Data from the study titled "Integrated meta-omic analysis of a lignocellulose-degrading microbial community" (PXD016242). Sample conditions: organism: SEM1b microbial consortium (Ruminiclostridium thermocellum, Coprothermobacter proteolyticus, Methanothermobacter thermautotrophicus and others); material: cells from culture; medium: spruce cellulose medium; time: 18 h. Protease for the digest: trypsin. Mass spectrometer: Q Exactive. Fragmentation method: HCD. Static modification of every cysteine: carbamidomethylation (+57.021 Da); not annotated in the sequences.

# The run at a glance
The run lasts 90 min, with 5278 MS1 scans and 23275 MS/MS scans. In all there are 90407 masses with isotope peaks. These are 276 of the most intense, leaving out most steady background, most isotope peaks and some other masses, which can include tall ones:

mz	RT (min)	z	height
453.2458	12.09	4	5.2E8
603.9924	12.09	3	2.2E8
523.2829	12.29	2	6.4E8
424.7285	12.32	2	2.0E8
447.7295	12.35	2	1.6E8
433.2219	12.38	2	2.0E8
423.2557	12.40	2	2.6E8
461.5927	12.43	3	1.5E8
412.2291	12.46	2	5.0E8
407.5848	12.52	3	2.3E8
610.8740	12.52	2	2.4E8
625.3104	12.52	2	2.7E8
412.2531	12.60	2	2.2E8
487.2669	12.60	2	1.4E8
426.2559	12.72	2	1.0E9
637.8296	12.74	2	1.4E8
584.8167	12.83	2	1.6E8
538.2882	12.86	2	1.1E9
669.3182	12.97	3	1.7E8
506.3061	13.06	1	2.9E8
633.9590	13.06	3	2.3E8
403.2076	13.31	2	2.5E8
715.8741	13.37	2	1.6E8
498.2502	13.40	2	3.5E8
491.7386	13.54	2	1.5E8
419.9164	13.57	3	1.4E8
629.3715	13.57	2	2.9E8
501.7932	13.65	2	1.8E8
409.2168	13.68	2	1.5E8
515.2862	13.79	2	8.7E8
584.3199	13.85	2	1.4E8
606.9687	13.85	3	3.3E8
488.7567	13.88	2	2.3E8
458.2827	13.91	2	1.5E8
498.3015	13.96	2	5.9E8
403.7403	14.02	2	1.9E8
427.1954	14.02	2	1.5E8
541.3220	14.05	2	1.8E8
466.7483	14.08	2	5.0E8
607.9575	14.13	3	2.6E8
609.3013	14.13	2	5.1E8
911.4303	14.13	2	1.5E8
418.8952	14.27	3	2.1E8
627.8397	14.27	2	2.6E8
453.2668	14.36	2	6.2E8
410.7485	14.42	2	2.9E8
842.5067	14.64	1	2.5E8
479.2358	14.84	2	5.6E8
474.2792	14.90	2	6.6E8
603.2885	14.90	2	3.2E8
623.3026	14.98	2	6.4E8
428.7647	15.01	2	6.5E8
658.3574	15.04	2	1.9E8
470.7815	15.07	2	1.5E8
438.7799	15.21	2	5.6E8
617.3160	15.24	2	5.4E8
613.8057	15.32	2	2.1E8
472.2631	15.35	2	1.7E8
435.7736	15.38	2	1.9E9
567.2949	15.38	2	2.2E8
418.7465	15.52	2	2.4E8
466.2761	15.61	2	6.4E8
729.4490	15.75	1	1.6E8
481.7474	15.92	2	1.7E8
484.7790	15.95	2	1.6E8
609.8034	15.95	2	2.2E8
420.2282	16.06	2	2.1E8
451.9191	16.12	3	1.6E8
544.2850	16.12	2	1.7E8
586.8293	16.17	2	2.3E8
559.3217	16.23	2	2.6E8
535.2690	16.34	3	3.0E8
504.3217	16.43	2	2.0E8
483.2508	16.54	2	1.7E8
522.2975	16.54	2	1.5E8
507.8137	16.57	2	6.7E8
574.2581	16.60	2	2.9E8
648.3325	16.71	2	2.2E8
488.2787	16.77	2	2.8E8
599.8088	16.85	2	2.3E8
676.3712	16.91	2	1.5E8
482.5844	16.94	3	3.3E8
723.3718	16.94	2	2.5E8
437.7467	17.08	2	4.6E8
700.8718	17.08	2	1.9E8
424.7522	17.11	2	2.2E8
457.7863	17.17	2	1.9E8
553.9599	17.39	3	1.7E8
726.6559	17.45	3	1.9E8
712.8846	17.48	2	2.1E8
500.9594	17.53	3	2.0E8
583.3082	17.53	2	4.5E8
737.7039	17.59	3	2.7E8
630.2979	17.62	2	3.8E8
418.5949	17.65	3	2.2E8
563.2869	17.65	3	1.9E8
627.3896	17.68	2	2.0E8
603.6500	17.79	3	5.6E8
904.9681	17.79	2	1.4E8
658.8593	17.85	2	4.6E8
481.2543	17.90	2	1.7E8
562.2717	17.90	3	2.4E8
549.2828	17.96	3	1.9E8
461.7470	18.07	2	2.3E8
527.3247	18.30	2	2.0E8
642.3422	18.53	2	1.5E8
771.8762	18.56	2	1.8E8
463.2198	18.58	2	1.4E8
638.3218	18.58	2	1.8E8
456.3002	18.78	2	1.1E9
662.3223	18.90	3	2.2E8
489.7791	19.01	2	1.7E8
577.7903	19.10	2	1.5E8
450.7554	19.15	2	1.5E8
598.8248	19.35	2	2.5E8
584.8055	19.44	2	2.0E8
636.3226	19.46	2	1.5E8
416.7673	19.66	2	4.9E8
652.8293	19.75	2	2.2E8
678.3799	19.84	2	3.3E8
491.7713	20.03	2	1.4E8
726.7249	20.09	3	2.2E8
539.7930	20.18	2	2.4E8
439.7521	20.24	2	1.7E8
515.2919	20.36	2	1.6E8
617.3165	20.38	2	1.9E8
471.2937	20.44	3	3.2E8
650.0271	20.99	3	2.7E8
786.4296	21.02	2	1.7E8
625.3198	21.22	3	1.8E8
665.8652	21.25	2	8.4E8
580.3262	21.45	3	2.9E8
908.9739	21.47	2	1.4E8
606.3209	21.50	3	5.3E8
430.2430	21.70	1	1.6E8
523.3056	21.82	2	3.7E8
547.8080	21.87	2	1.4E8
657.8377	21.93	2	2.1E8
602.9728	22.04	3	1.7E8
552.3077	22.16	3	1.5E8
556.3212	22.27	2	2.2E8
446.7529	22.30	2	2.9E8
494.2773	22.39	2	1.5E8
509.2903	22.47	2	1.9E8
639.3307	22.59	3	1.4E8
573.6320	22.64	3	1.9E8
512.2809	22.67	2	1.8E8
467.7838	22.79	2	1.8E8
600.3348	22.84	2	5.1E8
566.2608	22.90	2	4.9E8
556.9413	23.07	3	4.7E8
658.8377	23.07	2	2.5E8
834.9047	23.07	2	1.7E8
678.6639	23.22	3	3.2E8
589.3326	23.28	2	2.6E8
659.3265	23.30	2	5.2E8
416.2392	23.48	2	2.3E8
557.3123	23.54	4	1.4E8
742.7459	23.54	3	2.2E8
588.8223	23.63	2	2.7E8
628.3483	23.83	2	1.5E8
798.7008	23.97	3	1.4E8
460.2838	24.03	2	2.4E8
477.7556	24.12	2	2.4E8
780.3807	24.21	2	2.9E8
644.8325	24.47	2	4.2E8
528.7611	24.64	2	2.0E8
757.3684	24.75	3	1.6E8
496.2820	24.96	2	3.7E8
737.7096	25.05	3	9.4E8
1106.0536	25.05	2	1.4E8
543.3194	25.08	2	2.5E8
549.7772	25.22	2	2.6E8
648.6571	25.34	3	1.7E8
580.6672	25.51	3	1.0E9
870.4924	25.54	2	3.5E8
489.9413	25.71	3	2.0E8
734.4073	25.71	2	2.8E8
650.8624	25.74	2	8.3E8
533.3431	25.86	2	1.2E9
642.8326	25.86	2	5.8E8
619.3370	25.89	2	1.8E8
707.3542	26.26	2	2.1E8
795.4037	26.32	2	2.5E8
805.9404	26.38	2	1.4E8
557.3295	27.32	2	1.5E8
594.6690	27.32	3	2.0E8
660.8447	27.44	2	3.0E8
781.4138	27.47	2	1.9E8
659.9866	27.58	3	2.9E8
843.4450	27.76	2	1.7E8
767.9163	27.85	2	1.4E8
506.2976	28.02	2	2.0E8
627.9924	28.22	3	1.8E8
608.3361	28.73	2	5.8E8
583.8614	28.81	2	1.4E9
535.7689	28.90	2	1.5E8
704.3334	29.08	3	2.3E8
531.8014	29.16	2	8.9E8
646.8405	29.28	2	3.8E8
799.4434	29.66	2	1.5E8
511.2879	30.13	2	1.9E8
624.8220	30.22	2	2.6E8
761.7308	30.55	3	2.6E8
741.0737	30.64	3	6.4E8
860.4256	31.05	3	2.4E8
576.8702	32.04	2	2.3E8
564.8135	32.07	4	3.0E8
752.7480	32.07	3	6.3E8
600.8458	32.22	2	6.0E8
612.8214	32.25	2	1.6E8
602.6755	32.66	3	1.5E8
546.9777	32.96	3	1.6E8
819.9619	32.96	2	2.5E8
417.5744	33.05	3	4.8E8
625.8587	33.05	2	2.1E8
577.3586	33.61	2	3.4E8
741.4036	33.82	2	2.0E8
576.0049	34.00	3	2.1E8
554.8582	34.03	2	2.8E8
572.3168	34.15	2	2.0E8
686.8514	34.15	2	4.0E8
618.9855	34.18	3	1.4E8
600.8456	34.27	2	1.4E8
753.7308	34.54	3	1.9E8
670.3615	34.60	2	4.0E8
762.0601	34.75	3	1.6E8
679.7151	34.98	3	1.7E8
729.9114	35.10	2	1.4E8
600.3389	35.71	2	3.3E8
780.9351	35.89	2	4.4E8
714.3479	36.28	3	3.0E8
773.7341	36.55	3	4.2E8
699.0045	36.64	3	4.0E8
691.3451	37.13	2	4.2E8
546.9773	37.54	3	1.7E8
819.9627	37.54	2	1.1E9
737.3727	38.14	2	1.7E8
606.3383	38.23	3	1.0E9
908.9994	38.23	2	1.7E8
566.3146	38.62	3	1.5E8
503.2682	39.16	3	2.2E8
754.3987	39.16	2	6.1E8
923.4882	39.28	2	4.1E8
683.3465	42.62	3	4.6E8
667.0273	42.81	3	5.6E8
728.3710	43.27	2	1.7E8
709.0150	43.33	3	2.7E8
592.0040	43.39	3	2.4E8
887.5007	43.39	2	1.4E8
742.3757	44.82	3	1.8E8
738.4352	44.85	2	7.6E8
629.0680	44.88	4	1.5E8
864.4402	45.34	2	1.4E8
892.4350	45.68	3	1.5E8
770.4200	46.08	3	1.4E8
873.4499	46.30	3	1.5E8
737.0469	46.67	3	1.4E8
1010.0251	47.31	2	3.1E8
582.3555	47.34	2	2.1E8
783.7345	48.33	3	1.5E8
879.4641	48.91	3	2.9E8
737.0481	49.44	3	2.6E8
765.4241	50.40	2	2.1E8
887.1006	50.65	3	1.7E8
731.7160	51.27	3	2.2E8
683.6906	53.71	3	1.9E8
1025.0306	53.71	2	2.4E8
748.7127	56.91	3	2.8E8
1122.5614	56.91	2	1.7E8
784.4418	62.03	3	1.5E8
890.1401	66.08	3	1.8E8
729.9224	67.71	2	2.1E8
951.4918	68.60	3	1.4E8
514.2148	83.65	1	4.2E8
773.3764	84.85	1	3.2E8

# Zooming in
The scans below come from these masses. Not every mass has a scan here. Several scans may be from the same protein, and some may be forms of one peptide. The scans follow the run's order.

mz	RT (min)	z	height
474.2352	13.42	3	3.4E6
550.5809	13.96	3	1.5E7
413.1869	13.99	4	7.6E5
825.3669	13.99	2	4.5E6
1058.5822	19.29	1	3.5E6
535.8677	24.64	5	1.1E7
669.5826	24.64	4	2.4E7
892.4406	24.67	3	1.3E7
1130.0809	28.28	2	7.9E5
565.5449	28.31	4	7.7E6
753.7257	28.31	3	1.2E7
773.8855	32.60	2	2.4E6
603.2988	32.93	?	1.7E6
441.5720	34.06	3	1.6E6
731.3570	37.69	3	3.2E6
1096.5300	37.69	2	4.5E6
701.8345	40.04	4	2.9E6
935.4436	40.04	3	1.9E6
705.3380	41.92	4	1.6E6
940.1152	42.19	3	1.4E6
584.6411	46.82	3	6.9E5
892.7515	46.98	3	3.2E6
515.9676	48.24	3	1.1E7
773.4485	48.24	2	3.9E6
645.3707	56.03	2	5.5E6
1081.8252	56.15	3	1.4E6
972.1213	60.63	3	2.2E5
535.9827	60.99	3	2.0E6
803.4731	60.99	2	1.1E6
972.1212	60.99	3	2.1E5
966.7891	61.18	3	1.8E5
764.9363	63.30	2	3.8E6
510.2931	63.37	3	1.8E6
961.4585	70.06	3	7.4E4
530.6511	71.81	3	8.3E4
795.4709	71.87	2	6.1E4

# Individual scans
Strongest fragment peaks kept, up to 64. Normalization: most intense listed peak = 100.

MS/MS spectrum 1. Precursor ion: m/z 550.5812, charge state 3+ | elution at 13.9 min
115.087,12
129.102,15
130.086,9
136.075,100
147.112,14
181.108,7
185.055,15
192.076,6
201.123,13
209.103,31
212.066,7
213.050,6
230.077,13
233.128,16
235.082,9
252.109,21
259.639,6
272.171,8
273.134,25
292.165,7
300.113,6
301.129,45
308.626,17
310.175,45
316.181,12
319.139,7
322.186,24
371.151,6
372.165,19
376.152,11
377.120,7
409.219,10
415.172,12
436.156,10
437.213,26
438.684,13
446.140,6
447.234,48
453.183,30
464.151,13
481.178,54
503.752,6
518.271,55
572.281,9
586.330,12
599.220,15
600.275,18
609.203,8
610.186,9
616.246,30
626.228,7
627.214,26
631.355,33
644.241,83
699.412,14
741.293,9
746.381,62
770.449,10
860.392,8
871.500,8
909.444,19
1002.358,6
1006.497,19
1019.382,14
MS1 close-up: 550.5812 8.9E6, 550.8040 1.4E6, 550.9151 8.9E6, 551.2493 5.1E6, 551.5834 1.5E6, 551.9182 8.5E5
Suggested sequence: DNNHYPYDLAHYK, probability 0.99
Peaks accounted for: y1-H2O 129.102, y1-NH3 130.086, Y immonium 136.075, y1 147.112, internal AH-CO 181.108, internal AH 209.103, b2-H2O 212.066, b2-NH3 213.050, b2 230.077, internal NH 252.109, y4²⁺ 259.639, internal HY-CO 273.134, y2-H2O 292.165, internal HY 301.129, y2 310.175, y5²⁺ 316.181, internal LAH 322.186, b6²⁺ 371.151, internal AHY 372.165, internal PYD 376.152, internal NHY 415.172, internal DLAH 437.213, y3 447.234, a4 453.183, b4-NH3 464.151, b4 481.178, y8²⁺ 503.752, y4 518.271, a5 616.246, b5-H2O 626.228, b5-NH3 627.214, y5 631.355, b5 644.241, b6 741.293, y6 746.381, y7 909.444, b8-NH3 1002.358, y8 1006.497, b8 1019.382

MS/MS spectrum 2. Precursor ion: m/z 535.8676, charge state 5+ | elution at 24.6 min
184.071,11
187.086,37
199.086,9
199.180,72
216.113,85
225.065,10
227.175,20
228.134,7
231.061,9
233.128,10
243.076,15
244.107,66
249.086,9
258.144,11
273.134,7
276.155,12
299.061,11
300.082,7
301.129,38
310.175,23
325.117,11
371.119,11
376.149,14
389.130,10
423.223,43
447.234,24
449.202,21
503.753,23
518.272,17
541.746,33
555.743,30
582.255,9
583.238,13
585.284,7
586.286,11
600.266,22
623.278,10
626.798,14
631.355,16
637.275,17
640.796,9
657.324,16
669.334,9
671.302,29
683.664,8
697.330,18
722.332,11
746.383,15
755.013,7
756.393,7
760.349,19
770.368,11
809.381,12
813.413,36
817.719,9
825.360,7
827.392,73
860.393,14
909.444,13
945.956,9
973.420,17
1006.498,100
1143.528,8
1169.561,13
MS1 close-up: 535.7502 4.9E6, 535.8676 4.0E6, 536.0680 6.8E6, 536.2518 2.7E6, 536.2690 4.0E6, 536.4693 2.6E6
Compared with scan 1, the neutral mass is about 1025.58 Da heavier. The peaks in common include that scan's y2, y3, y4, y5, y6, y7, y8 and y8²⁺.
Suggested sequence: ILGLDDSALKDNNHYPYDLAHYK, probability 0.99
Peaks accounted for: a2 199.180, b2 227.175, y2 310.175, internal PYD 376.149, internal DDSA 389.130, y3 447.234, y8²⁺ 503.753, y4 518.272, y9²⁺ 585.284, y5 631.355, y17³⁺ 683.664, internal PYDLAH 697.330, y6 746.383, y19³⁺ 760.349, y7 909.444, y15²⁺ 945.956, y8 1006.498, y9 1169.561

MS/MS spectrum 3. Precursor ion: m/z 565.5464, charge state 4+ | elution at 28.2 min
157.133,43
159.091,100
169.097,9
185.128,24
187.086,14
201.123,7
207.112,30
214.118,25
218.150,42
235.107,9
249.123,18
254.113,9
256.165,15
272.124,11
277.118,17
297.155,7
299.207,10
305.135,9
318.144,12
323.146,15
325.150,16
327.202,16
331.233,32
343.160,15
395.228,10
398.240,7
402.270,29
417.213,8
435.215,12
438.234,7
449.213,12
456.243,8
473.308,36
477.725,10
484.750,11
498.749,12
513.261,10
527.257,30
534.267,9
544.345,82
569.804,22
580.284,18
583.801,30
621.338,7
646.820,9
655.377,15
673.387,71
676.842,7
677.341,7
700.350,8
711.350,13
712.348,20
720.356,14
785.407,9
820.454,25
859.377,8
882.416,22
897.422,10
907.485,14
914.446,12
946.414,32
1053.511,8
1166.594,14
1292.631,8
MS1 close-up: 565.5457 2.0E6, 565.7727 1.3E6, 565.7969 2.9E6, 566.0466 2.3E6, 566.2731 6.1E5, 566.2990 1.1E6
Suggested sequence: NAHKEPGYVGLWSFEAAALAK, probability 0.99
Peaks accounted for: W immonium 159.091, y2-NH3 201.123, internal SF-CO 207.112, internal AAA 214.118, y2 218.150, internal SF 235.107, internal FE-CO 249.123, internal EAA-H2O 254.113, internal AAL 256.165, internal EAA 272.124, internal FE 277.118, b3-H2O 305.135, internal PGY 318.144, b3 323.146, internal AAAL 327.202, y3 331.233, internal EAAA 343.160, y4 402.270, internal PGYV 417.213, b8²⁺ 449.213, y5 473.308, b9²⁺ 498.749, b10²⁺ 527.257, internal LWSF 534.267, y6 544.345, b5 580.284, b11²⁺ 583.801, y7-H2O 655.377, y7 673.387, b12²⁺ 676.842, b6 677.341, b13-H2O²⁺ 711.350, b13²⁺ 720.356, y8 820.454, b8 897.422, y9 907.485, b10 1053.511, b11 1166.594
Looks chimeric with: ALSM[+15.9949]WMTFK [z=2] - b2 185.128, y3 395.228, y5 712.348, y6 859.377, y7 946.414

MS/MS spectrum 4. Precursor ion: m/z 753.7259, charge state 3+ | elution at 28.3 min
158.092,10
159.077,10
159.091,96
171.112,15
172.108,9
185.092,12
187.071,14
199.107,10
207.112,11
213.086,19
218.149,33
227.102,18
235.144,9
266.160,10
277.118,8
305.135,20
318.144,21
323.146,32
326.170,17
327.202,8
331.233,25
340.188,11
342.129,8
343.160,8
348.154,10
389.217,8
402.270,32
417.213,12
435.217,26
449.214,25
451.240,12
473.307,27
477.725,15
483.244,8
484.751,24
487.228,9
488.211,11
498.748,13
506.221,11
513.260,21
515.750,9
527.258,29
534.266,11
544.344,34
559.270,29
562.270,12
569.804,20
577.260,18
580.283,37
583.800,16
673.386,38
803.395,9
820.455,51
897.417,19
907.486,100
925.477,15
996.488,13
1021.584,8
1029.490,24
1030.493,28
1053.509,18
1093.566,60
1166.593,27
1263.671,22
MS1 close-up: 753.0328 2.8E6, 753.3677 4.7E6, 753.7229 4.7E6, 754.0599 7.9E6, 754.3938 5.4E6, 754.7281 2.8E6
Same neutral mass as scan 3, in a different charge state and at about the same time. Shared peaks include that scan's y2, y3, y4, y5, y6, y7, y8 and y9.
Suggested sequence: NAHKEPGYVGLWSFEAAALAK, probability 0.99
Peaks accounted for: a2 158.092, W immonium 159.091, internal GL 171.112, internal EP-CO 199.107, y2 218.149, internal EP 227.102, internal HK 266.160, internal FE 277.118, b3-H2O 305.135, internal PGY 318.144, b3 323.146, internal AAAL 327.202, y3 331.233, internal EAAA 343.160, internal FEA 348.154, y4 402.270, internal PGYV 417.213, b8²⁺ 449.214, b4 451.240, y5 473.307, b9²⁺ 498.748, b10²⁺ 527.258, internal LWSF 534.266, y6 544.344, b5-H2O 562.270, b5 580.283, b11²⁺ 583.800, y7 673.386, y8 820.455, b8 897.417, y9 907.486, b9 996.488, b10 1053.509, y10 1093.566, b11 1166.593, y12 1263.671

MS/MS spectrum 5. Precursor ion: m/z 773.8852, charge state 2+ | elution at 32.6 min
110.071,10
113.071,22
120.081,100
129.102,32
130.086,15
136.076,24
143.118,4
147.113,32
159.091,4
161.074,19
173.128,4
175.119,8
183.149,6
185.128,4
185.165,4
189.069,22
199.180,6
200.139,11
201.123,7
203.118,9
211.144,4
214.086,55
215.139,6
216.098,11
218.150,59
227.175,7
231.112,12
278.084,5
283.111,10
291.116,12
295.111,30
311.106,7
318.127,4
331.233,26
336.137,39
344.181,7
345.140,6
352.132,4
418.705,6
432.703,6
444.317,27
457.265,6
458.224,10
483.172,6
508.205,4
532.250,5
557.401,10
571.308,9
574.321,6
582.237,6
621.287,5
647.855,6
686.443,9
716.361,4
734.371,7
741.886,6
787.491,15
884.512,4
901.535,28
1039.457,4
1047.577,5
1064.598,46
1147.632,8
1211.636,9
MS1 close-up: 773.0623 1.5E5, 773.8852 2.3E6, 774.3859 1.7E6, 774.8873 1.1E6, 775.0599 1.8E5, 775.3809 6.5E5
Suggested sequence: GMFM[+15.9949]YNTEILIAK, probability 0.99
Peaks accounted for: F immonium 120.081, y1-H2O 129.102, y1-NH3 130.086, Y immonium 136.076, y1 147.113, a2 161.074, internal IA 185.128, b2 189.069, internal IL-CO 199.180, y2-H2O 200.139, y2-NH3 201.123, internal NT 216.098, y2 218.150, internal IL 227.175, internal M[+15.9949]Y-CO 283.111, internal FM[+15.9949] 295.111, internal M[+15.9949]Y 311.106, b3-H2O 318.127, y3 331.233, b3 336.137, internal TEI 344.181, internal NTE 345.140, y4 444.317, internal TEIL 457.265, internal NTEI 458.224, b4 483.172, internal YNTE 508.205, y5 557.401, b5-CH4SO 582.237, y6 686.443, parent-CH4SO²⁺ 741.886, y7 787.491, y8-NH3 884.512, y8 901.535, b9-CH4SO 1039.457, y9-NH3 1047.577, y9 1064.598, y10-CH4SO 1147.632, y10 1211.636

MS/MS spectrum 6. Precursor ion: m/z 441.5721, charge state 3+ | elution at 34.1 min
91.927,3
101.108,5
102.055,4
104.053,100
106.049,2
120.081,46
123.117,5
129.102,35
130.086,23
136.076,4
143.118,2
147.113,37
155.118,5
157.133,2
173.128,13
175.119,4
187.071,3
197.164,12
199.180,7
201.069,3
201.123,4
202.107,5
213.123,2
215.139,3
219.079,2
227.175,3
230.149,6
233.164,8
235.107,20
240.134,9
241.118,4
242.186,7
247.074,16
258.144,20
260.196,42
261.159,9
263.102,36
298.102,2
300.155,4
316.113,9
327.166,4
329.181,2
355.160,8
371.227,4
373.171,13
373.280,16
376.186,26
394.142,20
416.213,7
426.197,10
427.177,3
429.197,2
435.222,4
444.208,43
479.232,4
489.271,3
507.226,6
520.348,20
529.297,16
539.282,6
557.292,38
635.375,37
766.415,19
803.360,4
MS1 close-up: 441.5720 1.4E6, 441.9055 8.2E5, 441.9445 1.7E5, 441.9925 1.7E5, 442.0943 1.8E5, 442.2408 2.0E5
Suggested sequence: KEDALMDFLLK, probability 0.99
Peaks accounted for: a1 101.108, E immonium 102.055, M immonium 104.053, F immonium 120.081, y1-H2O 129.102, y1-NH3 130.086, y1 147.113, internal DA 187.071, internal LL-CO 199.180, internal MD-CO 219.079, internal LL 227.175, a2 230.149, internal FL-CO 233.164, internal DF-CO 235.107, b2-H2O 240.134, b2-NH3 241.118, y2-H2O 242.186, internal MD 247.074, b2 258.144, y2 260.196, internal FL 261.159, internal DF 263.102, internal EDA-H2O 298.102, internal DAL 300.155, internal EDA 316.113, b3-H2O 355.160, b3 373.171, y3 373.280, internal DFL 376.186, internal MDF 394.142, a4 416.213, b4-H2O 426.197, b4-NH3 427.177, internal EDAL 429.197, b4 444.208, internal DFLL 489.271, internal LMDF 507.226, y4 520.348, a5 529.297, b5-H2O 539.282, b5 557.292, y5 635.375, y6 766.415, b7 803.360

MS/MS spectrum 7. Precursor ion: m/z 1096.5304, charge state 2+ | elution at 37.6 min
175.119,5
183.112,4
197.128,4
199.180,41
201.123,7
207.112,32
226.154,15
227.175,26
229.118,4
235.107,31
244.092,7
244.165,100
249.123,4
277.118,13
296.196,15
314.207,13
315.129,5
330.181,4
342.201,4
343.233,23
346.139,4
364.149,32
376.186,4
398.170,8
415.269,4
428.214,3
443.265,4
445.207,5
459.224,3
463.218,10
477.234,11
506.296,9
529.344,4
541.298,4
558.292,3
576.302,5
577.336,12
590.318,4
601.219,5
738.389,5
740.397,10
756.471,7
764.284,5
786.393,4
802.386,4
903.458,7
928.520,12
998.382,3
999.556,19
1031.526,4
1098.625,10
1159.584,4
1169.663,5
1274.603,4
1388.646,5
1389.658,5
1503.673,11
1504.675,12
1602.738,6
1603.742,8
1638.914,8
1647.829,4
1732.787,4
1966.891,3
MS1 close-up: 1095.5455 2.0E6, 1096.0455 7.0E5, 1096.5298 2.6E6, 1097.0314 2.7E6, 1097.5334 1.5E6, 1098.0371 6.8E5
Suggested sequence: LISFEVDNDQQYYAYVPK, probability 0.99
Peaks accounted for: internal IS-H2O 183.112, internal VP 197.128, a2 199.180, internal IS 201.123, internal SF-CO 207.112, y2-H2O 226.154, b2 227.175, internal EV 229.118, internal SF 235.107, internal DQ 244.092, y2 244.165, internal FE-CO 249.123, internal FE 277.118, b3-H2O 296.196, b3 314.207, y3 343.233, internal SFE-H2O 346.139, internal SFE 364.149, internal FEV 376.186, internal YYA 398.170, b4-H2O 443.265, internal SFEV 463.218, internal ISFE 477.234, y4 506.296, y5 577.336, b5 590.318, y6 740.397, y7 903.458, y8 1031.526, y9 1159.584, y10 1274.603, y11 1388.646, y11 M+1 1389.658, y12 1503.673, y12 M+1 1504.675, y13 1602.738, y13 M+1 1603.742

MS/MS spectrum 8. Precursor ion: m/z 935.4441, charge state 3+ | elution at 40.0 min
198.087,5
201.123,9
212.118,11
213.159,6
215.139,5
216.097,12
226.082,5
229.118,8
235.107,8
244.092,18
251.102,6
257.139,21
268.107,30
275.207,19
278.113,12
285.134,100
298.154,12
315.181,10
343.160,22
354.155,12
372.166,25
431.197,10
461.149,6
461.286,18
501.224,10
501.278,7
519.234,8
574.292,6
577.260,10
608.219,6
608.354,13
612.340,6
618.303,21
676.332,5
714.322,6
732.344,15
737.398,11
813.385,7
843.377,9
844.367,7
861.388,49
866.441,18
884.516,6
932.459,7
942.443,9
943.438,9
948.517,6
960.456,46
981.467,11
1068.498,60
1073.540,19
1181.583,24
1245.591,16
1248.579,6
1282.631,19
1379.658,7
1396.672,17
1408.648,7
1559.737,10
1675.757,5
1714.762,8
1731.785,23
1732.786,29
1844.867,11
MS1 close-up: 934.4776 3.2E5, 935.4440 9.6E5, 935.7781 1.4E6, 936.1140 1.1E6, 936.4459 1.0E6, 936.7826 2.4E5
Suggested sequence: FHSFVNEVIGDYNTLSDEEFWKK, probability 0.99
Peaks accounted for: internal NT-H2O 198.087, internal LS 201.123, internal VI 213.159, internal TL 215.139, internal NT 216.097, internal NE-H2O 226.082, internal EV 229.118, internal SF 235.107, internal NE 244.092, a2 257.139, y2 275.207, internal YN 278.113, b2 285.134, internal WK 315.181, internal VNE 343.160, b3-H2O 354.155, b3 372.166, b7²⁺ 431.197, internal SDEE 461.149, y3 461.286, b4-H2O 501.224, b4 519.234, y4 608.354, b5 618.303, b6 732.344, y5 737.398, b7-H2O 843.377, b7-NH3 844.367, b7 861.388, y6 866.441, a8 932.459, b8-H2O 942.443, b8-NH3 943.438, b8 960.456, y7 981.467, y8 1068.498, b9 1073.540, y9 1181.583, b11 1245.591, y10 1282.631, y11-NH3 1379.658, y11 1396.672, b12 1408.648, y12 1559.737, y14-NH3 1714.762, y14 1731.785, y14 M+1 1732.786, y15 1844.867

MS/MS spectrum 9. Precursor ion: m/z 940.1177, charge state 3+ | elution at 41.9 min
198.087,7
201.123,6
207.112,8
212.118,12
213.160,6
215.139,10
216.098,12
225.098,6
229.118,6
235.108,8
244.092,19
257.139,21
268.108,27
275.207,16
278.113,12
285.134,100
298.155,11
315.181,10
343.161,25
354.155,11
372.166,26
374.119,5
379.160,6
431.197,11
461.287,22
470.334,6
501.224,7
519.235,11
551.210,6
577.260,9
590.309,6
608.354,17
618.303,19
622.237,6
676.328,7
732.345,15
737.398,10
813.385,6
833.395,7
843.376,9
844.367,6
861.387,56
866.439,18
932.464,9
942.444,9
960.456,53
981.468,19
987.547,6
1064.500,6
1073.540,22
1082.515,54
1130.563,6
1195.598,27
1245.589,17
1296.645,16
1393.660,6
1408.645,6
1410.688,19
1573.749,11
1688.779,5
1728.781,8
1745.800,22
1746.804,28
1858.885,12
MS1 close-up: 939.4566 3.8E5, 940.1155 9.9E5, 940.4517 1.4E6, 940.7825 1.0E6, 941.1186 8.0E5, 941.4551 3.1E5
Suggested sequence: FHSFVNEVIGDYNTLTDEEFWKK, probability 0.99
Peaks accounted for: internal NT-H2O 198.087, internal EV-CO 201.123, internal SF-CO 207.112, internal VI 213.160, internal TL 215.139, internal NT 216.098, internal HS 225.098, internal EV 229.118, internal SF 235.108, internal NE 244.092, a2 257.139, y2 275.207, internal YN 278.113, b2 285.134, internal WK 315.181, internal VNE 343.161, b3-H2O 354.155, b3 372.166, internal DEE 374.119, internal YNT 379.160, b7²⁺ 431.197, y3 461.287, b4-H2O 501.224, b4 519.235, a5 590.309, y4 608.354, b5 618.303, b6 732.345, y5 737.398, a7 833.395, b7-H2O 843.376, b7-NH3 844.367, b7 861.387, y6 866.439, a8 932.464, b8-H2O 942.444, b8 960.456, y7 981.468, y8-H2O 1064.500, b9 1073.540, y8 1082.515, b10 1130.563, y9 1195.598, b11 1245.589, y10 1296.645, y11-NH3 1393.660, b12 1408.645, y11 1410.688, y12 1573.749, y13 1688.779, y14-NH3 1728.781, y14 1745.800, y14 M+1 1746.804, y15 1858.885

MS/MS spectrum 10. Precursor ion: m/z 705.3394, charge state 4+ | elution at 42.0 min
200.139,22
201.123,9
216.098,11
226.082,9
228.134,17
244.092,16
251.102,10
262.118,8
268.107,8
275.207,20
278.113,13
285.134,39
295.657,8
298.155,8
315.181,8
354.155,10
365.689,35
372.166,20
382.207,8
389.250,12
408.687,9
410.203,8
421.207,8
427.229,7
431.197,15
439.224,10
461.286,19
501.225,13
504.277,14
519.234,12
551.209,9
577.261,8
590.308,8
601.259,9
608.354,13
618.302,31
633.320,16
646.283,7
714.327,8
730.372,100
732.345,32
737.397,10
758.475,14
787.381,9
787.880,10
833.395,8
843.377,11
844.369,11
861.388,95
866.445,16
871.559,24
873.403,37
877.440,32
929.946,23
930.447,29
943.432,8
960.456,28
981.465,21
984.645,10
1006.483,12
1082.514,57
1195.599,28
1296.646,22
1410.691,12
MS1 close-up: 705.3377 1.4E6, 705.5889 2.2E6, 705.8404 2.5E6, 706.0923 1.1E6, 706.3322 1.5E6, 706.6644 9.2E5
The same neutral mass as scan 9, in a different charge state and at about the same time. Recurring here: scan 9's y4, y5, y6, y7, y8, y9, y10 and y11.
Suggested sequence: FHSFVNEVIGDYNTLTDEEFWKK, probability 0.99
Peaks accounted for: internal NT 216.098, internal NE-H2O 226.082, internal NE 244.092, y2 275.207, internal YN 278.113, b2 285.134, internal WK 315.181, b3-H2O 354.155, b3 372.166, b7²⁺ 431.197, y3 461.286, b4-H2O 501.225, b4 519.234, a5 590.308, y4 608.354, b5 618.302, b6 732.345, y5 737.397, y12²⁺ 787.381, y12²⁺ M+1 787.880, a7 833.395, b7-H2O 843.377, b7-NH3 844.369, b7 861.388, y6 866.445, y14²⁺ 873.403, y15²⁺ 929.946, y15²⁺ M+1 930.447, b8-NH3 943.432, b8 960.456, y7 981.465, y8 1082.514, y9 1195.599, y10 1296.646, y11 1410.691

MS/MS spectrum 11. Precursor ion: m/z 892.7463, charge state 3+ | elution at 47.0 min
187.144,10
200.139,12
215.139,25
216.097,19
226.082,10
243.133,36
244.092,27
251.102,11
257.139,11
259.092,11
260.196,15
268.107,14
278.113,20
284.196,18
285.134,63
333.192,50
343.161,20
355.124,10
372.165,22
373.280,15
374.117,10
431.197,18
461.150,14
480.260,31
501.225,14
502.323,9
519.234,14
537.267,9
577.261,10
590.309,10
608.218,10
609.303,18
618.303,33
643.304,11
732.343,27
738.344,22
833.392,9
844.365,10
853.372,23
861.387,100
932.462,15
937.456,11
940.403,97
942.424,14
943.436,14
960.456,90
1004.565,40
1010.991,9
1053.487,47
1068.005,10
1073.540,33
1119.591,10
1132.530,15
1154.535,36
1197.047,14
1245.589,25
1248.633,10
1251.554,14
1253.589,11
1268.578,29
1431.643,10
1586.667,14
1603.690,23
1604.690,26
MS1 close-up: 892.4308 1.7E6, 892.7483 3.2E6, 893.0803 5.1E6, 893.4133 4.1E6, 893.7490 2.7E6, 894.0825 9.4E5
Relative to scan 8, this peptide measures about 128.09 Da lighter. Recurring here: that scan's b4, b5, b6, b7, b7²⁺, b8, b9 and b11. Shifted by that mass: scan 8's y3 to 333.192 (y2 here), y4 to 480.260 (y3 here), y5 to 609.303 (y4 here), y6 to 738.344 (y5 here), y7 to 853.372 (y6 here).
Suggested sequence: FHSFVNEVIGDYNTLSDEEFWK, probability 0.99
Peaks accounted for: internal TL-CO 187.144, internal TL 215.139, internal NT 216.097, internal NE-H2O 226.082, internal NE 244.092, a2 257.139, internal EE 259.092, internal YN 278.113, b2 285.134, y2 333.192, internal VNE 343.161, b3 372.165, internal DEE 374.117, b7²⁺ 431.197, internal SDEE 461.150, y3 480.260, b4-H2O 501.225, b4 519.234, a5 590.309, y4 609.303, b5 618.303, b6 732.343, y5 738.344, a7 833.392, b7-NH3 844.365, y6 853.372, b7 861.387, a8 932.462, y7 940.403, b8-NH3 943.436, b8 960.456, y8 1053.487, b9 1073.540, y9 1154.535, b11 1245.589, y10-NH3 1251.554, y10 1268.578, y11 1431.643, y13-NH3 1586.667, y13 1603.690, y13 M+1 1604.690
Looks chimeric with: GILEENFFDM[+15.9949]SKEDPYELELLK [z=3] - y2 260.196, b3 284.196, y3 373.280, y4 502.323, y8 1004.565, y9 1119.591, y10 1248.633

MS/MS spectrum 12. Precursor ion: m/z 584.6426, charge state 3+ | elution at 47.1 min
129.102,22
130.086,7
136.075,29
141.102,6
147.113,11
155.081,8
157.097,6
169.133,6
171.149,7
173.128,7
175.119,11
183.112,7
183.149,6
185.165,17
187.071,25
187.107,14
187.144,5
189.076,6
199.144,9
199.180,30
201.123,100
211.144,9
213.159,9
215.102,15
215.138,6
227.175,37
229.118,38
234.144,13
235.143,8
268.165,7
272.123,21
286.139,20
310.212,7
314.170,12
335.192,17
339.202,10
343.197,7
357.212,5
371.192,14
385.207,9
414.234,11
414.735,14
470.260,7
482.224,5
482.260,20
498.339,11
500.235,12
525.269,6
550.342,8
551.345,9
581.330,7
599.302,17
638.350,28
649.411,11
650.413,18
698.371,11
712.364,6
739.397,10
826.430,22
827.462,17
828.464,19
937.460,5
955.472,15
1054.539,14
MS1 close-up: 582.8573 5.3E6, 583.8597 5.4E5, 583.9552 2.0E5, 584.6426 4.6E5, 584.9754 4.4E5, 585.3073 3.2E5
Suggested sequence: unassigned

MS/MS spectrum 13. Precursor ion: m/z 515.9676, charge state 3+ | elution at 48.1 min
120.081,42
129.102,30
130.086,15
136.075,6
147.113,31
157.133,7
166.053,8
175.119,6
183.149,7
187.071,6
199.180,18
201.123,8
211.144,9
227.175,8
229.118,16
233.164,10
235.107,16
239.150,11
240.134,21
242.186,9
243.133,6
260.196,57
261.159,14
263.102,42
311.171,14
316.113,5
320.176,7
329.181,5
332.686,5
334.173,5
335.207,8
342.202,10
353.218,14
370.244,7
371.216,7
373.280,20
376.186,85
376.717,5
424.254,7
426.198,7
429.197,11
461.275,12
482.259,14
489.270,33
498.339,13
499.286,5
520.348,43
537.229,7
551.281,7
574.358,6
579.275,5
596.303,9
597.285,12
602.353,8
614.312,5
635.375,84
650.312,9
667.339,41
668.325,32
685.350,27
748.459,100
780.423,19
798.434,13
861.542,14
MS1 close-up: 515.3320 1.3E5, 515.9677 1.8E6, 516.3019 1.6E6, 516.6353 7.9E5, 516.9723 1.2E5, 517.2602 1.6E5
Suggested sequence: QKIEDALIDFLLK, probability 0.99
Peaks accounted for: b2-H2O²⁺ 120.081, y1-H2O 129.102, y1-NH3 130.086, y1 147.113, internal DA 187.071, internal LI-CO 199.180, internal ID-CO 201.123, internal LI 227.175, internal ID 229.118, internal FL-CO 233.164, internal DF-CO 235.107, b2-H2O 239.150, b2-NH3 240.134, y2-H2O 242.186, internal IE 243.133, y2 260.196, internal FL 261.159, internal DF 263.102, internal EDA 316.113, b6-H2O²⁺ 334.173, internal LID 342.202, b3-NH3 353.218, b3 370.244, y3 373.280, internal IDF 376.186, internal IEDA 429.197, b4-NH3 482.259, internal LIDF 489.270, b4 499.286, y4 520.348, b5-H2O 596.303, b5-NH3 597.285, b5 614.312, y5 635.375, b6-H2O 667.339, b6-NH3 668.325, b6 685.350, y6 748.459, b7-H2O 780.423, b7 798.434, y7 861.542

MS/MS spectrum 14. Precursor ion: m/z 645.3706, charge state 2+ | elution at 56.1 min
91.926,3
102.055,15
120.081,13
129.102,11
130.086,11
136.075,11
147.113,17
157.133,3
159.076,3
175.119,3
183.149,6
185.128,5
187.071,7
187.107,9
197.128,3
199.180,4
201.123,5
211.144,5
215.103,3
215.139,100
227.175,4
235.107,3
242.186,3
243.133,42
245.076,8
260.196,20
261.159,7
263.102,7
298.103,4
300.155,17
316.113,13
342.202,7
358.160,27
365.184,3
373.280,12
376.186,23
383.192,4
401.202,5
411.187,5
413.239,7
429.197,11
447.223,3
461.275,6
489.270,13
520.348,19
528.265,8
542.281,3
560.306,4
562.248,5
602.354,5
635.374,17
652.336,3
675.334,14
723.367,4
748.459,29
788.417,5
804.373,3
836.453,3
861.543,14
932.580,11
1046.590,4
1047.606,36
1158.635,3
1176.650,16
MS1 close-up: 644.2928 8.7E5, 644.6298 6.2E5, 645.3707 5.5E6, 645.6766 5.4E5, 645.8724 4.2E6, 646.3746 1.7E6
Compared with scan 13, this peptide measures about 256.15 Da lighter. The peaks in common include scan 13's y1, y2, y3, y4, y5, y6 and y7. Moved by the same mass: that scan's b4 to 243.133 (b2 here), b5 to 358.160 (b3 here), b6 to 429.197 (b4 here), b7 to 542.281 (b5 here).
Suggested sequence: IEDALIDFLLK, probability 0.99
Peaks accounted for: E immonium 102.055, F immonium 120.081, y1-H2O 129.102, y1-NH3 130.086, y1 147.113, internal AL-CO 157.133, internal DA-CO 159.076, internal AL 185.128, internal DA 187.071, internal LI-CO 199.180, a2 215.139, internal LI 227.175, internal DF-CO 235.107, y2-H2O 242.186, b2 243.133, internal ED 245.076, y2 260.196, internal FL 261.159, internal DF 263.102, internal EDA-H2O 298.103, internal DAL 300.155, internal EDA 316.113, internal LID 342.202, b3 358.160, y3 373.280, internal IDF 376.186, a4 401.202, b4-H2O 411.187, internal DALI 413.239, b4 429.197, internal LIDF 489.270, y4 520.348, b5 542.281, y5 635.374, y6 748.459, y7 861.543, y8 932.580, y9 1047.606, y10-H2O 1158.635, y10 1176.650

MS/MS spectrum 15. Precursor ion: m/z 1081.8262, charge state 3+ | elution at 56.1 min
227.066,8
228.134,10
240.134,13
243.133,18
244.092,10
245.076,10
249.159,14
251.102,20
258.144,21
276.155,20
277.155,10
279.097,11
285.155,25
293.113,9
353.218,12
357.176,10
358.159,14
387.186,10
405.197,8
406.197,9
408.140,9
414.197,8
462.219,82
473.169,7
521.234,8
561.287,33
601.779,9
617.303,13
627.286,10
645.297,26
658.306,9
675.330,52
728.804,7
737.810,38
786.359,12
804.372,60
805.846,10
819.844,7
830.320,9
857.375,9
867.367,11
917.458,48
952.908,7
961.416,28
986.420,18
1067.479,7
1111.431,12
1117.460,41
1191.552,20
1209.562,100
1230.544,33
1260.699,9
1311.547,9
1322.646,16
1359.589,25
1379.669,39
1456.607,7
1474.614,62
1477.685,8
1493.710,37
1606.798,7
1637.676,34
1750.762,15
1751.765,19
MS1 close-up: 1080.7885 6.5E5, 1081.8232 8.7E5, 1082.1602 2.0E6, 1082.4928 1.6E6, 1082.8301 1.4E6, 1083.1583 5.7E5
Suggested sequence: YSLGSHPDEMIEDYLNGIEYLENVGEEK, probability 0.99
Peaks accounted for: internal DE-H2O 227.066, internal LN 228.134, internal IE 243.133, internal EN 244.092, internal DE 245.076, internal YL-CO 249.159, b2 251.102, y2-H2O 258.144, y2 276.155, internal YL 277.155, internal DY 279.097, internal LNG 285.155, internal EY 293.113, internal LEN 357.176, internal IED 358.159, y3-H2O 387.186, y3 405.197, internal IEY 406.197, internal EDY 408.140, internal NGIE 414.197, y4 462.219, internal PDEM 473.169, y5 561.287, a6 617.303, b6-H2O 627.286, b6 645.297, y6-NH3 658.306, y6 675.330, b13-H2O²⁺ 728.804, b13²⁺ 737.810, y7-H2O 786.359, y7 804.372, b8 857.375, y8 917.458, b17-NH3²⁺ 952.908, b17²⁺ 961.416, b9 986.420, b10 1117.460, y10-H2O 1191.552, y10 1209.562, b11 1230.544, y11 1322.646, b12 1359.589, y12 1379.669, b13-H2O 1456.607, b13 1474.614, y13 1493.710, y14 1606.798, b14 1637.676, b15 1750.762, b15 M+1 1751.765

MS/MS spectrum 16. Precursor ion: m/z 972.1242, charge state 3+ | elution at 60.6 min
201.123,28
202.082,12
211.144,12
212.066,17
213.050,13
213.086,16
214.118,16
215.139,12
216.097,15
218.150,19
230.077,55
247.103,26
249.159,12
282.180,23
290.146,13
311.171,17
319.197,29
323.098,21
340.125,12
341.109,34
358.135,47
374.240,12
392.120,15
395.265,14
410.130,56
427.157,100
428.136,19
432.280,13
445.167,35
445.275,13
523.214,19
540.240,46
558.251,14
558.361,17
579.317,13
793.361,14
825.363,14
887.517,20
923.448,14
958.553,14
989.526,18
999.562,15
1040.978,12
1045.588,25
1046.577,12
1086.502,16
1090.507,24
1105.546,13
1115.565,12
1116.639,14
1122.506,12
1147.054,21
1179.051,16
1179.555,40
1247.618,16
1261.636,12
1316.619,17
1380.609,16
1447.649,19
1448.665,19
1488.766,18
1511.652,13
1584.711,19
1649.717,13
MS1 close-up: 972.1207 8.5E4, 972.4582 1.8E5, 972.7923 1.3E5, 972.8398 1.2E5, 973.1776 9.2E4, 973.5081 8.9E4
Suggested sequence: DNQSIIYATFLHMFM[+15.9949]YNTEM[+15.9949]LTAK, probability 0.98
Peaks accounted for: y2-NH3 201.123, a2 202.082, b2-H2O 212.066, b2-NH3 213.050, internal LT 215.139, internal QS 216.097, y2 218.150, b2 230.077, y3 319.197, b3-H2O 340.125, b3-NH3 341.109, b3 358.135, b4-H2O 427.157, b4-NH3 428.136, y4 432.280, b4 445.167, b5-H2O 540.240, b5 558.251, y5 579.317, y8 923.448, y17²⁺ 1040.978, y9 1086.502, y18-CH4SO²⁺ 1090.507, y18²⁺ 1122.506, y19-CH4SO²⁺ 1147.054, y19²⁺ 1179.051, y19²⁺ M+1 1179.555, y11-CH4SO 1316.619, y11 1380.609, y12-CH4SO 1447.649, y12-CH4SO M+1 1448.665, y12 1511.652, y13-CH4SO 1584.711

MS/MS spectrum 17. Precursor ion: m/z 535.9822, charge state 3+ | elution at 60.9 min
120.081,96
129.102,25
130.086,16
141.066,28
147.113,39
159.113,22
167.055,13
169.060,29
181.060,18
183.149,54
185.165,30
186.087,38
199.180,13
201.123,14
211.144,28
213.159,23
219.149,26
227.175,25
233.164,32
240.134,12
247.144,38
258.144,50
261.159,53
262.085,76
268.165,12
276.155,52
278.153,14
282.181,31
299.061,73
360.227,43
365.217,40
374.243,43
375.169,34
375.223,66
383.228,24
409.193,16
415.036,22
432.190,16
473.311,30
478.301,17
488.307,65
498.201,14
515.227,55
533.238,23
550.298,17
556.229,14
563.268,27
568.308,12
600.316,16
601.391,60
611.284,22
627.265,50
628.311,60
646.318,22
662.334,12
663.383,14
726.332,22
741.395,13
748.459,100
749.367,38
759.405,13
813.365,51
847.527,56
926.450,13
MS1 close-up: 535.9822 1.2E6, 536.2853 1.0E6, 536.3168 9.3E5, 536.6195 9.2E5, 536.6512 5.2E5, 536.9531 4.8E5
Suggested sequence: NM[+15.9949]LGTIIVFLLVEK, probability 0.99
Peaks accounted for: F immonium 120.081, y1-H2O 129.102, y1-NH3 130.086, y1 147.113, internal IV-CO 185.165, internal II-CO 199.180, internal IV 213.159, internal VF-CO 219.149, internal II 227.175, internal FL-CO 233.164, internal VF 247.144, y2-H2O 258.144, internal FL 261.159, b2 262.085, y2 276.155, internal IVF 360.227, internal FLL 374.243, b3 375.169, y3 375.223, b4 432.190, internal IIVF 473.311, y4 488.307, b5-H2O 515.227, b5 533.238, y5 601.391, b6-H2O 628.311, b6 646.318, b7-H2O 741.395, y6 748.459, b7 759.405, y7 847.527
Looks chimeric with: ANPIATILSVAM[+15.9949]MMK [z=3] - b2 186.087, y2 278.153, y3 409.193, y4 556.229, b6 568.308, y5 627.265, y6 726.332, y7 813.365, y8 926.450

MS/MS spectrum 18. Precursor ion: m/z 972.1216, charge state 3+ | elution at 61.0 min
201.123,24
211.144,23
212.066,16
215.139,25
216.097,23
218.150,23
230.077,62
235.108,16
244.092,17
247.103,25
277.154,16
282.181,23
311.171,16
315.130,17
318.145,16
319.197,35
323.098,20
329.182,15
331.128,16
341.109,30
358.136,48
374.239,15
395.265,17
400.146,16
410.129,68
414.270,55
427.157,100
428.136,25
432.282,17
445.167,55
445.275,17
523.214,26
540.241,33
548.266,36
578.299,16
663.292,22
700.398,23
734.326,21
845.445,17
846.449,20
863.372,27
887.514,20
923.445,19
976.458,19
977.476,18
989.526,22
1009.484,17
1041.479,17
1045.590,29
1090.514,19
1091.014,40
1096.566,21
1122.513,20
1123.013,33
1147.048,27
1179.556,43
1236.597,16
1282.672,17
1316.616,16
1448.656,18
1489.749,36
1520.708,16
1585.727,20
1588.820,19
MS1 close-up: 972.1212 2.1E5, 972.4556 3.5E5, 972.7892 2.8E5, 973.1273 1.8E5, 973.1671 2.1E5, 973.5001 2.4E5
Same precursor as scan 16 and at about the same time. The peaks in common include that scan's b2, b3, b4, y2, y3, y4, y8 and y18²⁺.
Suggested sequence: DNQSIIYATFLHMFM[+15.9949]YNTEM[+15.9949]LTAK, probability 0.60; alternatively DNQSIIYATFLHM[+15.9949]FMYNTEM[+15.9949]LTAK, probability 0.25
Too few site-determining ions to place the modification firmly.
Peaks accounted for (best match): y2-NH3 201.123, b2-H2O 212.066, y2 218.150, b2 230.077, internal QSI-H2O 311.171, y3 319.197, internal QSI 329.182, b3-NH3 341.109, b3 358.136, y4-H2O 414.270, b4-H2O 427.157, b4-NH3 428.136, y4 432.282, b4 445.167, b5-H2O 540.241, y8 923.445, y18-CH4SO²⁺ 1090.514, y18-CH4SO²⁺ M+1 1091.014, y18²⁺ 1122.513, y18²⁺ M+1 1123.013, y11-CH4SO 1316.616

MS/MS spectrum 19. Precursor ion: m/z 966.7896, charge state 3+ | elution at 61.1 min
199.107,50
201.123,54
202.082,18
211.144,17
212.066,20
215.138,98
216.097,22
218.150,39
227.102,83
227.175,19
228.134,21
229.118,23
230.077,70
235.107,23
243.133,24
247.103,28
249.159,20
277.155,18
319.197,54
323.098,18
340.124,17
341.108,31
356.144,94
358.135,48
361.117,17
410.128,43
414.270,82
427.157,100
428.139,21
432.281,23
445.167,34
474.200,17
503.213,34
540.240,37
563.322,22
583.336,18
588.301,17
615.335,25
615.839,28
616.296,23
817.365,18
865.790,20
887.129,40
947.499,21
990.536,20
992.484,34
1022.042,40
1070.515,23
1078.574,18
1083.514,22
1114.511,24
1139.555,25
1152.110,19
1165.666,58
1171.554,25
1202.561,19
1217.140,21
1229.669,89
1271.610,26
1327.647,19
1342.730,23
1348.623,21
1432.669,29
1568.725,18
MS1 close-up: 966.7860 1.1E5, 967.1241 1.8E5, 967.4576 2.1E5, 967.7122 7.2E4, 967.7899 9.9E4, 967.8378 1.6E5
Relative to scan 16, this peptide measures about 16.00 Da lighter. Recurring here: that scan's b2, b3, b4, y2, y3 and y4. Shifted by that mass, divided by the ion's charge: scan 16's y5 to 563.322, y9 to 1070.515, y18²⁺ to 1114.511.
Suggested sequence: DNQSIIYATFLHM[+15.9949]FMYNTEMLTAK, probability 0.80; alternatively DNQSIIYATFLHMFM[+15.9949]YNTEMLTAK, probability 0.10
Too few site-determining ions to place the modification firmly.
Peaks accounted for (best match): y2-NH3 201.123, a2 202.082, b2-H2O 212.066, y2 218.150, b2 230.077, y3 319.197, b3-H2O 340.124, b3-NH3 341.108, b3 358.135, y4-H2O 414.270, b4-H2O 427.157, b4-NH3 428.139, y4 432.281, b4 445.167, b5-H2O 540.240, y5 563.322, b7-NH3 817.365, y9 1070.515, y18²⁺ 1114.511, y11 1348.623, y13-CH4SO 1568.725

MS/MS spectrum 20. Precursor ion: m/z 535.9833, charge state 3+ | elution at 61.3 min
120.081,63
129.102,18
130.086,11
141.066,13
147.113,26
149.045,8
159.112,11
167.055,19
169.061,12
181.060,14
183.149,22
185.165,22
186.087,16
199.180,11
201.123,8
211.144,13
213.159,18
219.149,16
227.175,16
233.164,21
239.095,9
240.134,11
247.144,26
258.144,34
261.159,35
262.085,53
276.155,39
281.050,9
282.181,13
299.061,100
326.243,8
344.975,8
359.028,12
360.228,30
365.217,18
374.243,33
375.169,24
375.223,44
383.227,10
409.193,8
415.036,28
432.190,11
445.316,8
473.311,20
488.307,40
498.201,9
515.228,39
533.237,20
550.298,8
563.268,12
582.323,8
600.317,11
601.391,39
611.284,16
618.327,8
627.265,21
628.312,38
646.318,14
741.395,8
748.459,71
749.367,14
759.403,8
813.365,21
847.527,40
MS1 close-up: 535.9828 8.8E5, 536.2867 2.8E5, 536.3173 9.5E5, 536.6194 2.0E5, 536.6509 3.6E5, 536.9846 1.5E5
Same precursor as scan 17 and at about the same time. Shared peaks include that scan's b7, y1, y2, y3, y4, y5, y6 and y7.
Suggested sequence: NM[+15.9949]LGTIIVFLLVEK, probability 0.99
Peaks accounted for: F immonium 120.081, y1-H2O 129.102, y1-NH3 130.086, y1 147.113, internal IV-CO 185.165, internal II-CO 199.180, internal IV 213.159, internal VF-CO 219.149, internal II 227.175, internal FL-CO 233.164, internal VF 247.144, y2-H2O 258.144, internal FL 261.159, b2 262.085, y2 276.155, internal IIV 326.243, internal IVF 360.228, internal FLL 374.243, b3 375.169, y3 375.223, b4 432.190, internal IIVF 473.311, y4 488.307, b5-H2O 515.228, b5 533.237, b6-CH4SO 582.323, y5 601.391, a6 618.327, b6-H2O 628.312, b6 646.318, b7-H2O 741.395, y6 748.459, b7 759.403, y7 847.527

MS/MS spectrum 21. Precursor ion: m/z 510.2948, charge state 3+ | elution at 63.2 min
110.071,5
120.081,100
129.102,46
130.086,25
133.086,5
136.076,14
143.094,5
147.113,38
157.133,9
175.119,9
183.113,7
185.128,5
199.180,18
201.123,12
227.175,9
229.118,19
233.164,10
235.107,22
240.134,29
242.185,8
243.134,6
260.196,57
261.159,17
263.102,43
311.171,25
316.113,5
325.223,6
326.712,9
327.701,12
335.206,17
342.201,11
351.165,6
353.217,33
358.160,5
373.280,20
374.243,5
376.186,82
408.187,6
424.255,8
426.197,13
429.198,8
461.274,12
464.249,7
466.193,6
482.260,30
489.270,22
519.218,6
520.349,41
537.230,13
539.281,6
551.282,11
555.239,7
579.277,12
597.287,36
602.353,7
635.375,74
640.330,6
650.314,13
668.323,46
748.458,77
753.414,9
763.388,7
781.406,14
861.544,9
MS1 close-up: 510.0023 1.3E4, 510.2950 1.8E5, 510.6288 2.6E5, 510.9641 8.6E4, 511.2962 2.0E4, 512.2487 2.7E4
Relative to scan 13, this peptide measures about 17.02 Da lighter. Shared peaks include that scan's y1, y2, y3, y4, y5, y6 and y7. Shifted by that mass: scan 13's b3 to 353.217, b4 to 482.260, b5 to 597.287, b6 to 668.323, b7 to 781.406.
Suggested sequence: [-17.0265]-QKIEDALIDFLLK, probability 0.99
Peaks accounted for: F immonium 120.081, y1-H2O 129.102, y1-NH3 130.086, y1 147.113, internal AL-CO 157.133, internal AL 185.128, internal LI-CO 199.180, internal ID-CO 201.123, internal LI 227.175, internal ID 229.118, internal FL-CO 233.164, internal DF-CO 235.107, b2 240.134, y2-H2O 242.185, internal IE 243.134, y2 260.196, internal FL 261.159, internal DF 263.102, internal EDA 316.113, a3 325.223, b3-H2O 335.206, internal LID 342.201, b3 353.217, internal IED 358.160, y3 373.280, internal FLL 374.243, internal IDF 376.186, internal IEDA 429.198, b4-H2O 464.249, b4 482.260, internal LIDF 489.270, y4 520.349, b5-H2O 579.277, b5 597.287, y5 635.375, a6 640.330, b6-H2O 650.314, b6 668.323, y6 748.458, a7 753.414, b7 781.406, y7 861.544

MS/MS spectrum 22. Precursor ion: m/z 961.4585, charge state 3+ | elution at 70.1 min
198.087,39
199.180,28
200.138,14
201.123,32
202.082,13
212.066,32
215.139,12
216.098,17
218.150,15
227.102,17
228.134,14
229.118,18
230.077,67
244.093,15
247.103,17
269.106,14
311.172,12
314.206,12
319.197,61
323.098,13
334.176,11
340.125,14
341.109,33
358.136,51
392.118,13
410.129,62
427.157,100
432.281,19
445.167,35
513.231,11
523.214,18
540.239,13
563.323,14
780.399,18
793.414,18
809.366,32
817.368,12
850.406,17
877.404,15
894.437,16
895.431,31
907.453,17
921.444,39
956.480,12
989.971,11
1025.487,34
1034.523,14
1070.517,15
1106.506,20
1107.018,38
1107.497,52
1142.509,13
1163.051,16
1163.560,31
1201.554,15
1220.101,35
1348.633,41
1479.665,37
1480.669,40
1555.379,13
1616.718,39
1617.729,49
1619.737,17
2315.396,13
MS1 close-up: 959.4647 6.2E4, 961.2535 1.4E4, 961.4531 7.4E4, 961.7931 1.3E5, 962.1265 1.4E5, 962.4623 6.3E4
Compared with scan 16, this peptide measures about 32.00 Da lighter. The peaks in common include scan 16's b2, b3, b4, y2, y3 and y4. Shifted by that mass, divided by the ion's charge: that scan's y11 to 1348.633, y12 to 1479.665, y18²⁺ to 1106.506, y19²⁺ to 1163.051.
Suggested sequence: DNQSIIYATFLHMFMYNTEMLTAK, probability 0.99
Peaks accounted for: internal QS-H2O 198.087, y2-H2O 200.138, y2-NH3 201.123, a2 202.082, b2-H2O 212.066, internal LT 215.139, internal QS 216.098, y2 218.150, b2 230.077, internal HM 269.106, internal SII 314.206, y3 319.197, b3-H2O 340.125, b3-NH3 341.109, b3 358.136, b4-H2O 427.157, y4 432.281, b4 445.167, b5-H2O 540.239, y5 563.323, y7 793.414, b7-NH3 817.368, y8 907.453, y9 1070.517, y18²⁺ 1106.506, y19²⁺ 1163.051, y19²⁺ M+1 1163.560, y10 1201.554, y11 1348.633, y12 1479.665, y12 M+1 1480.669, y13 1616.718, y13 M+1 1617.729

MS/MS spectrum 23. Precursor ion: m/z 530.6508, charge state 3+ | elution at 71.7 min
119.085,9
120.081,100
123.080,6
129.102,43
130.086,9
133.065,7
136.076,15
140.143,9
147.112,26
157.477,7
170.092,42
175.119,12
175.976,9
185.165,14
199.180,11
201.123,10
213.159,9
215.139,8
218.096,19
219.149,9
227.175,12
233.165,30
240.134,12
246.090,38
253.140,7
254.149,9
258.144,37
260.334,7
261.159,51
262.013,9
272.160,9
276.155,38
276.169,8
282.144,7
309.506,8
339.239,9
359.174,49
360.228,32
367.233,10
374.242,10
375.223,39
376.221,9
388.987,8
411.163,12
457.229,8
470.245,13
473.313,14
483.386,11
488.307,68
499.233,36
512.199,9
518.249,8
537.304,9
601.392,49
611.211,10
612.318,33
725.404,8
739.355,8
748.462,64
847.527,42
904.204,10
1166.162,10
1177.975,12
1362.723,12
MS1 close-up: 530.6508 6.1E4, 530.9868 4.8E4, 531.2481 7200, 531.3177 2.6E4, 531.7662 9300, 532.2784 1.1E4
Compared with scan 17, the neutral mass is about 15.99 Da lighter. The peaks in common include scan 17's y1, y2, y3, y4, y5, y6 and y7. Shifted by that mass: that scan's b2 to 246.090, b3 to 359.174.
Suggested sequence: NMLGTIIVFLLVEK, probability 0.99
Peaks accounted for: F immonium 120.081, y1-H2O 129.102, y1-NH3 130.086, y1 147.112, internal IV-CO 185.165, internal II-CO 199.180, internal IV 213.159, internal TI 215.139, a2 218.096, internal II 227.175, internal FL-CO 233.165, b2 246.090, internal LGT-H2O 254.149, y2-H2O 258.144, internal FL 261.159, internal LGT 272.160, y2 276.155, b3 359.174, internal IVF 360.228, internal FLL 374.242, y3 375.223, internal IIVF 473.313, y4 488.307, b5-H2O 499.233, y5 601.392, b6-H2O 612.318, b7-H2O 725.404, y6 748.462, y7 847.527

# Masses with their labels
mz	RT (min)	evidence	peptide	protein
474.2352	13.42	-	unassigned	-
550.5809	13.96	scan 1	DNNHYPYDLAHYK	DUF1911 domain-containing protein (A3DEP9)
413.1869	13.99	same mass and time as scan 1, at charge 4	DNNHYPYDLAHYK	DUF1911 domain-containing protein (A3DEP9)
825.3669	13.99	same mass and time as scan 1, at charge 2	DNNHYPYDLAHYK	DUF1911 domain-containing protein (A3DEP9)
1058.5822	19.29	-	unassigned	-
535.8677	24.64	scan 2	ILGLDDSALKDNNHYPYDLAHYK	DUF1911 domain-containing protein (A3DEP9)
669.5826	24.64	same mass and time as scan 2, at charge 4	ILGLDDSALKDNNHYPYDLAHYK	DUF1911 domain-containing protein (A3DEP9)
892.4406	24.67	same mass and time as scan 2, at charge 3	ILGLDDSALKDNNHYPYDLAHYK	DUF1911 domain-containing protein (A3DEP9)
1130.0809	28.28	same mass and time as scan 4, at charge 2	NAHKEPGYVGLWSFEAAALAK	DUF1911 domain-containing protein (A3DEP9)
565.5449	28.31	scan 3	NAHKEPGYVGLWSFEAAALAK	DUF1911 domain-containing protein (A3DEP9)
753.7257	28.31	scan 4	NAHKEPGYVGLWSFEAAALAK	DUF1911 domain-containing protein (A3DEP9)
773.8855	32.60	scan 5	GMFM[+15.9949]YNTEILIAK	a variant or close relative of DUF1911 domain-containing protein (A3DEP9)
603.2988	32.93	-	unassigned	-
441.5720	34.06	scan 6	KEDALMDFLLK	DUF1911 domain-containing protein (A3DEP9)
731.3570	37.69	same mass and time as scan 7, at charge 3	LISFEVDNDQQYYAYVPK	DUF1911 domain-containing protein (A3DEP9)
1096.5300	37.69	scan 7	LISFEVDNDQQYYAYVPK	DUF1911 domain-containing protein (A3DEP9)
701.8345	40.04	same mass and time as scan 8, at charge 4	FHSFVNEVIGDYNTLSDEEFWKK	DUF1911 domain-containing protein (A3DEP9)
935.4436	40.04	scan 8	FHSFVNEVIGDYNTLSDEEFWKK	DUF1911 domain-containing protein (A3DEP9)
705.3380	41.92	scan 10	FHSFVNEVIGDYNTLTDEEFWKK	a variant or close relative of DUF1911 domain-containing protein (A3DEP9)
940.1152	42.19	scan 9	FHSFVNEVIGDYNTLTDEEFWKK	a variant or close relative of DUF1911 domain-containing protein (A3DEP9)
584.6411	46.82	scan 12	unassigned	-
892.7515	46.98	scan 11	FHSFVNEVIGDYNTLSDEEFWK	DUF1911 domain-containing protein (A3DEP9)
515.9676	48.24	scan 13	QKIEDALIDFLLK	a variant or close relative of DUF1911 domain-containing protein (A3DEP9)
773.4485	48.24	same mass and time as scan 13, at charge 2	QKIEDALIDFLLK	a variant or close relative of DUF1911 domain-containing protein (A3DEP9)
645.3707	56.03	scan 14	IEDALIDFLLK	a variant or close relative of DUF1911 domain-containing protein (A3DEP9)
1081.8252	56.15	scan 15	YSLGSHPDEMIEDYLNGIEYLENVGEEK	DUF1911 domain-containing protein (A3DEP9)
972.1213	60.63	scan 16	DNQSIIYATFLHMFM[+15.9949]YNTEM[+15.9949]LTAK	DUF1911 domain-containing protein (A3DEP9)
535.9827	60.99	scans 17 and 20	NM[+15.9949]LGTIIVFLLVEK	DUF1911 domain-containing protein (A3DEP9)
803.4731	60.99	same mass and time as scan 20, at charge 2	NM[+15.9949]LGTIIVFLLVEK	DUF1911 domain-containing protein (A3DEP9)
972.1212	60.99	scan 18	DNQSIIYATFLHMFM[+15.9949]YNTEM[+15.9949]LTAK (site uncertain)	DUF1911 domain-containing protein (A3DEP9)
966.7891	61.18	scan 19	DNQSIIYATFLHM[+15.9949]FMYNTEMLTAK (site uncertain)	DUF1911 domain-containing protein (A3DEP9)
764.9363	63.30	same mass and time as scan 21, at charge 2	[-17.0265]-QKIEDALIDFLLK	a variant or close relative of DUF1911 domain-containing protein (A3DEP9)
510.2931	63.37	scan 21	[-17.0265]-QKIEDALIDFLLK	a variant or close relative of DUF1911 domain-containing protein (A3DEP9)
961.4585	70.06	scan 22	DNQSIIYATFLHMFMYNTEMLTAK	DUF1911 domain-containing protein (A3DEP9)
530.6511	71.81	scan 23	NMLGTIIVFLLVEK	DUF1911 domain-containing protein (A3DEP9)
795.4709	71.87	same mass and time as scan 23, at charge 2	NMLGTIIVFLLVEK	DUF1911 domain-containing protein (A3DEP9)

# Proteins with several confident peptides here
- Scans 1, 2, 3, 4, 5, 6, 7, 8, 9, 10, 11, 13, 14, 15, 16, 17, 18, 19, 20, 21, 22 and 23: 14 peptides of DUF1911 domain-containing protein (Cthe_1196, A3DEP9, Acetivibrio thermocellus) or of its close relatives.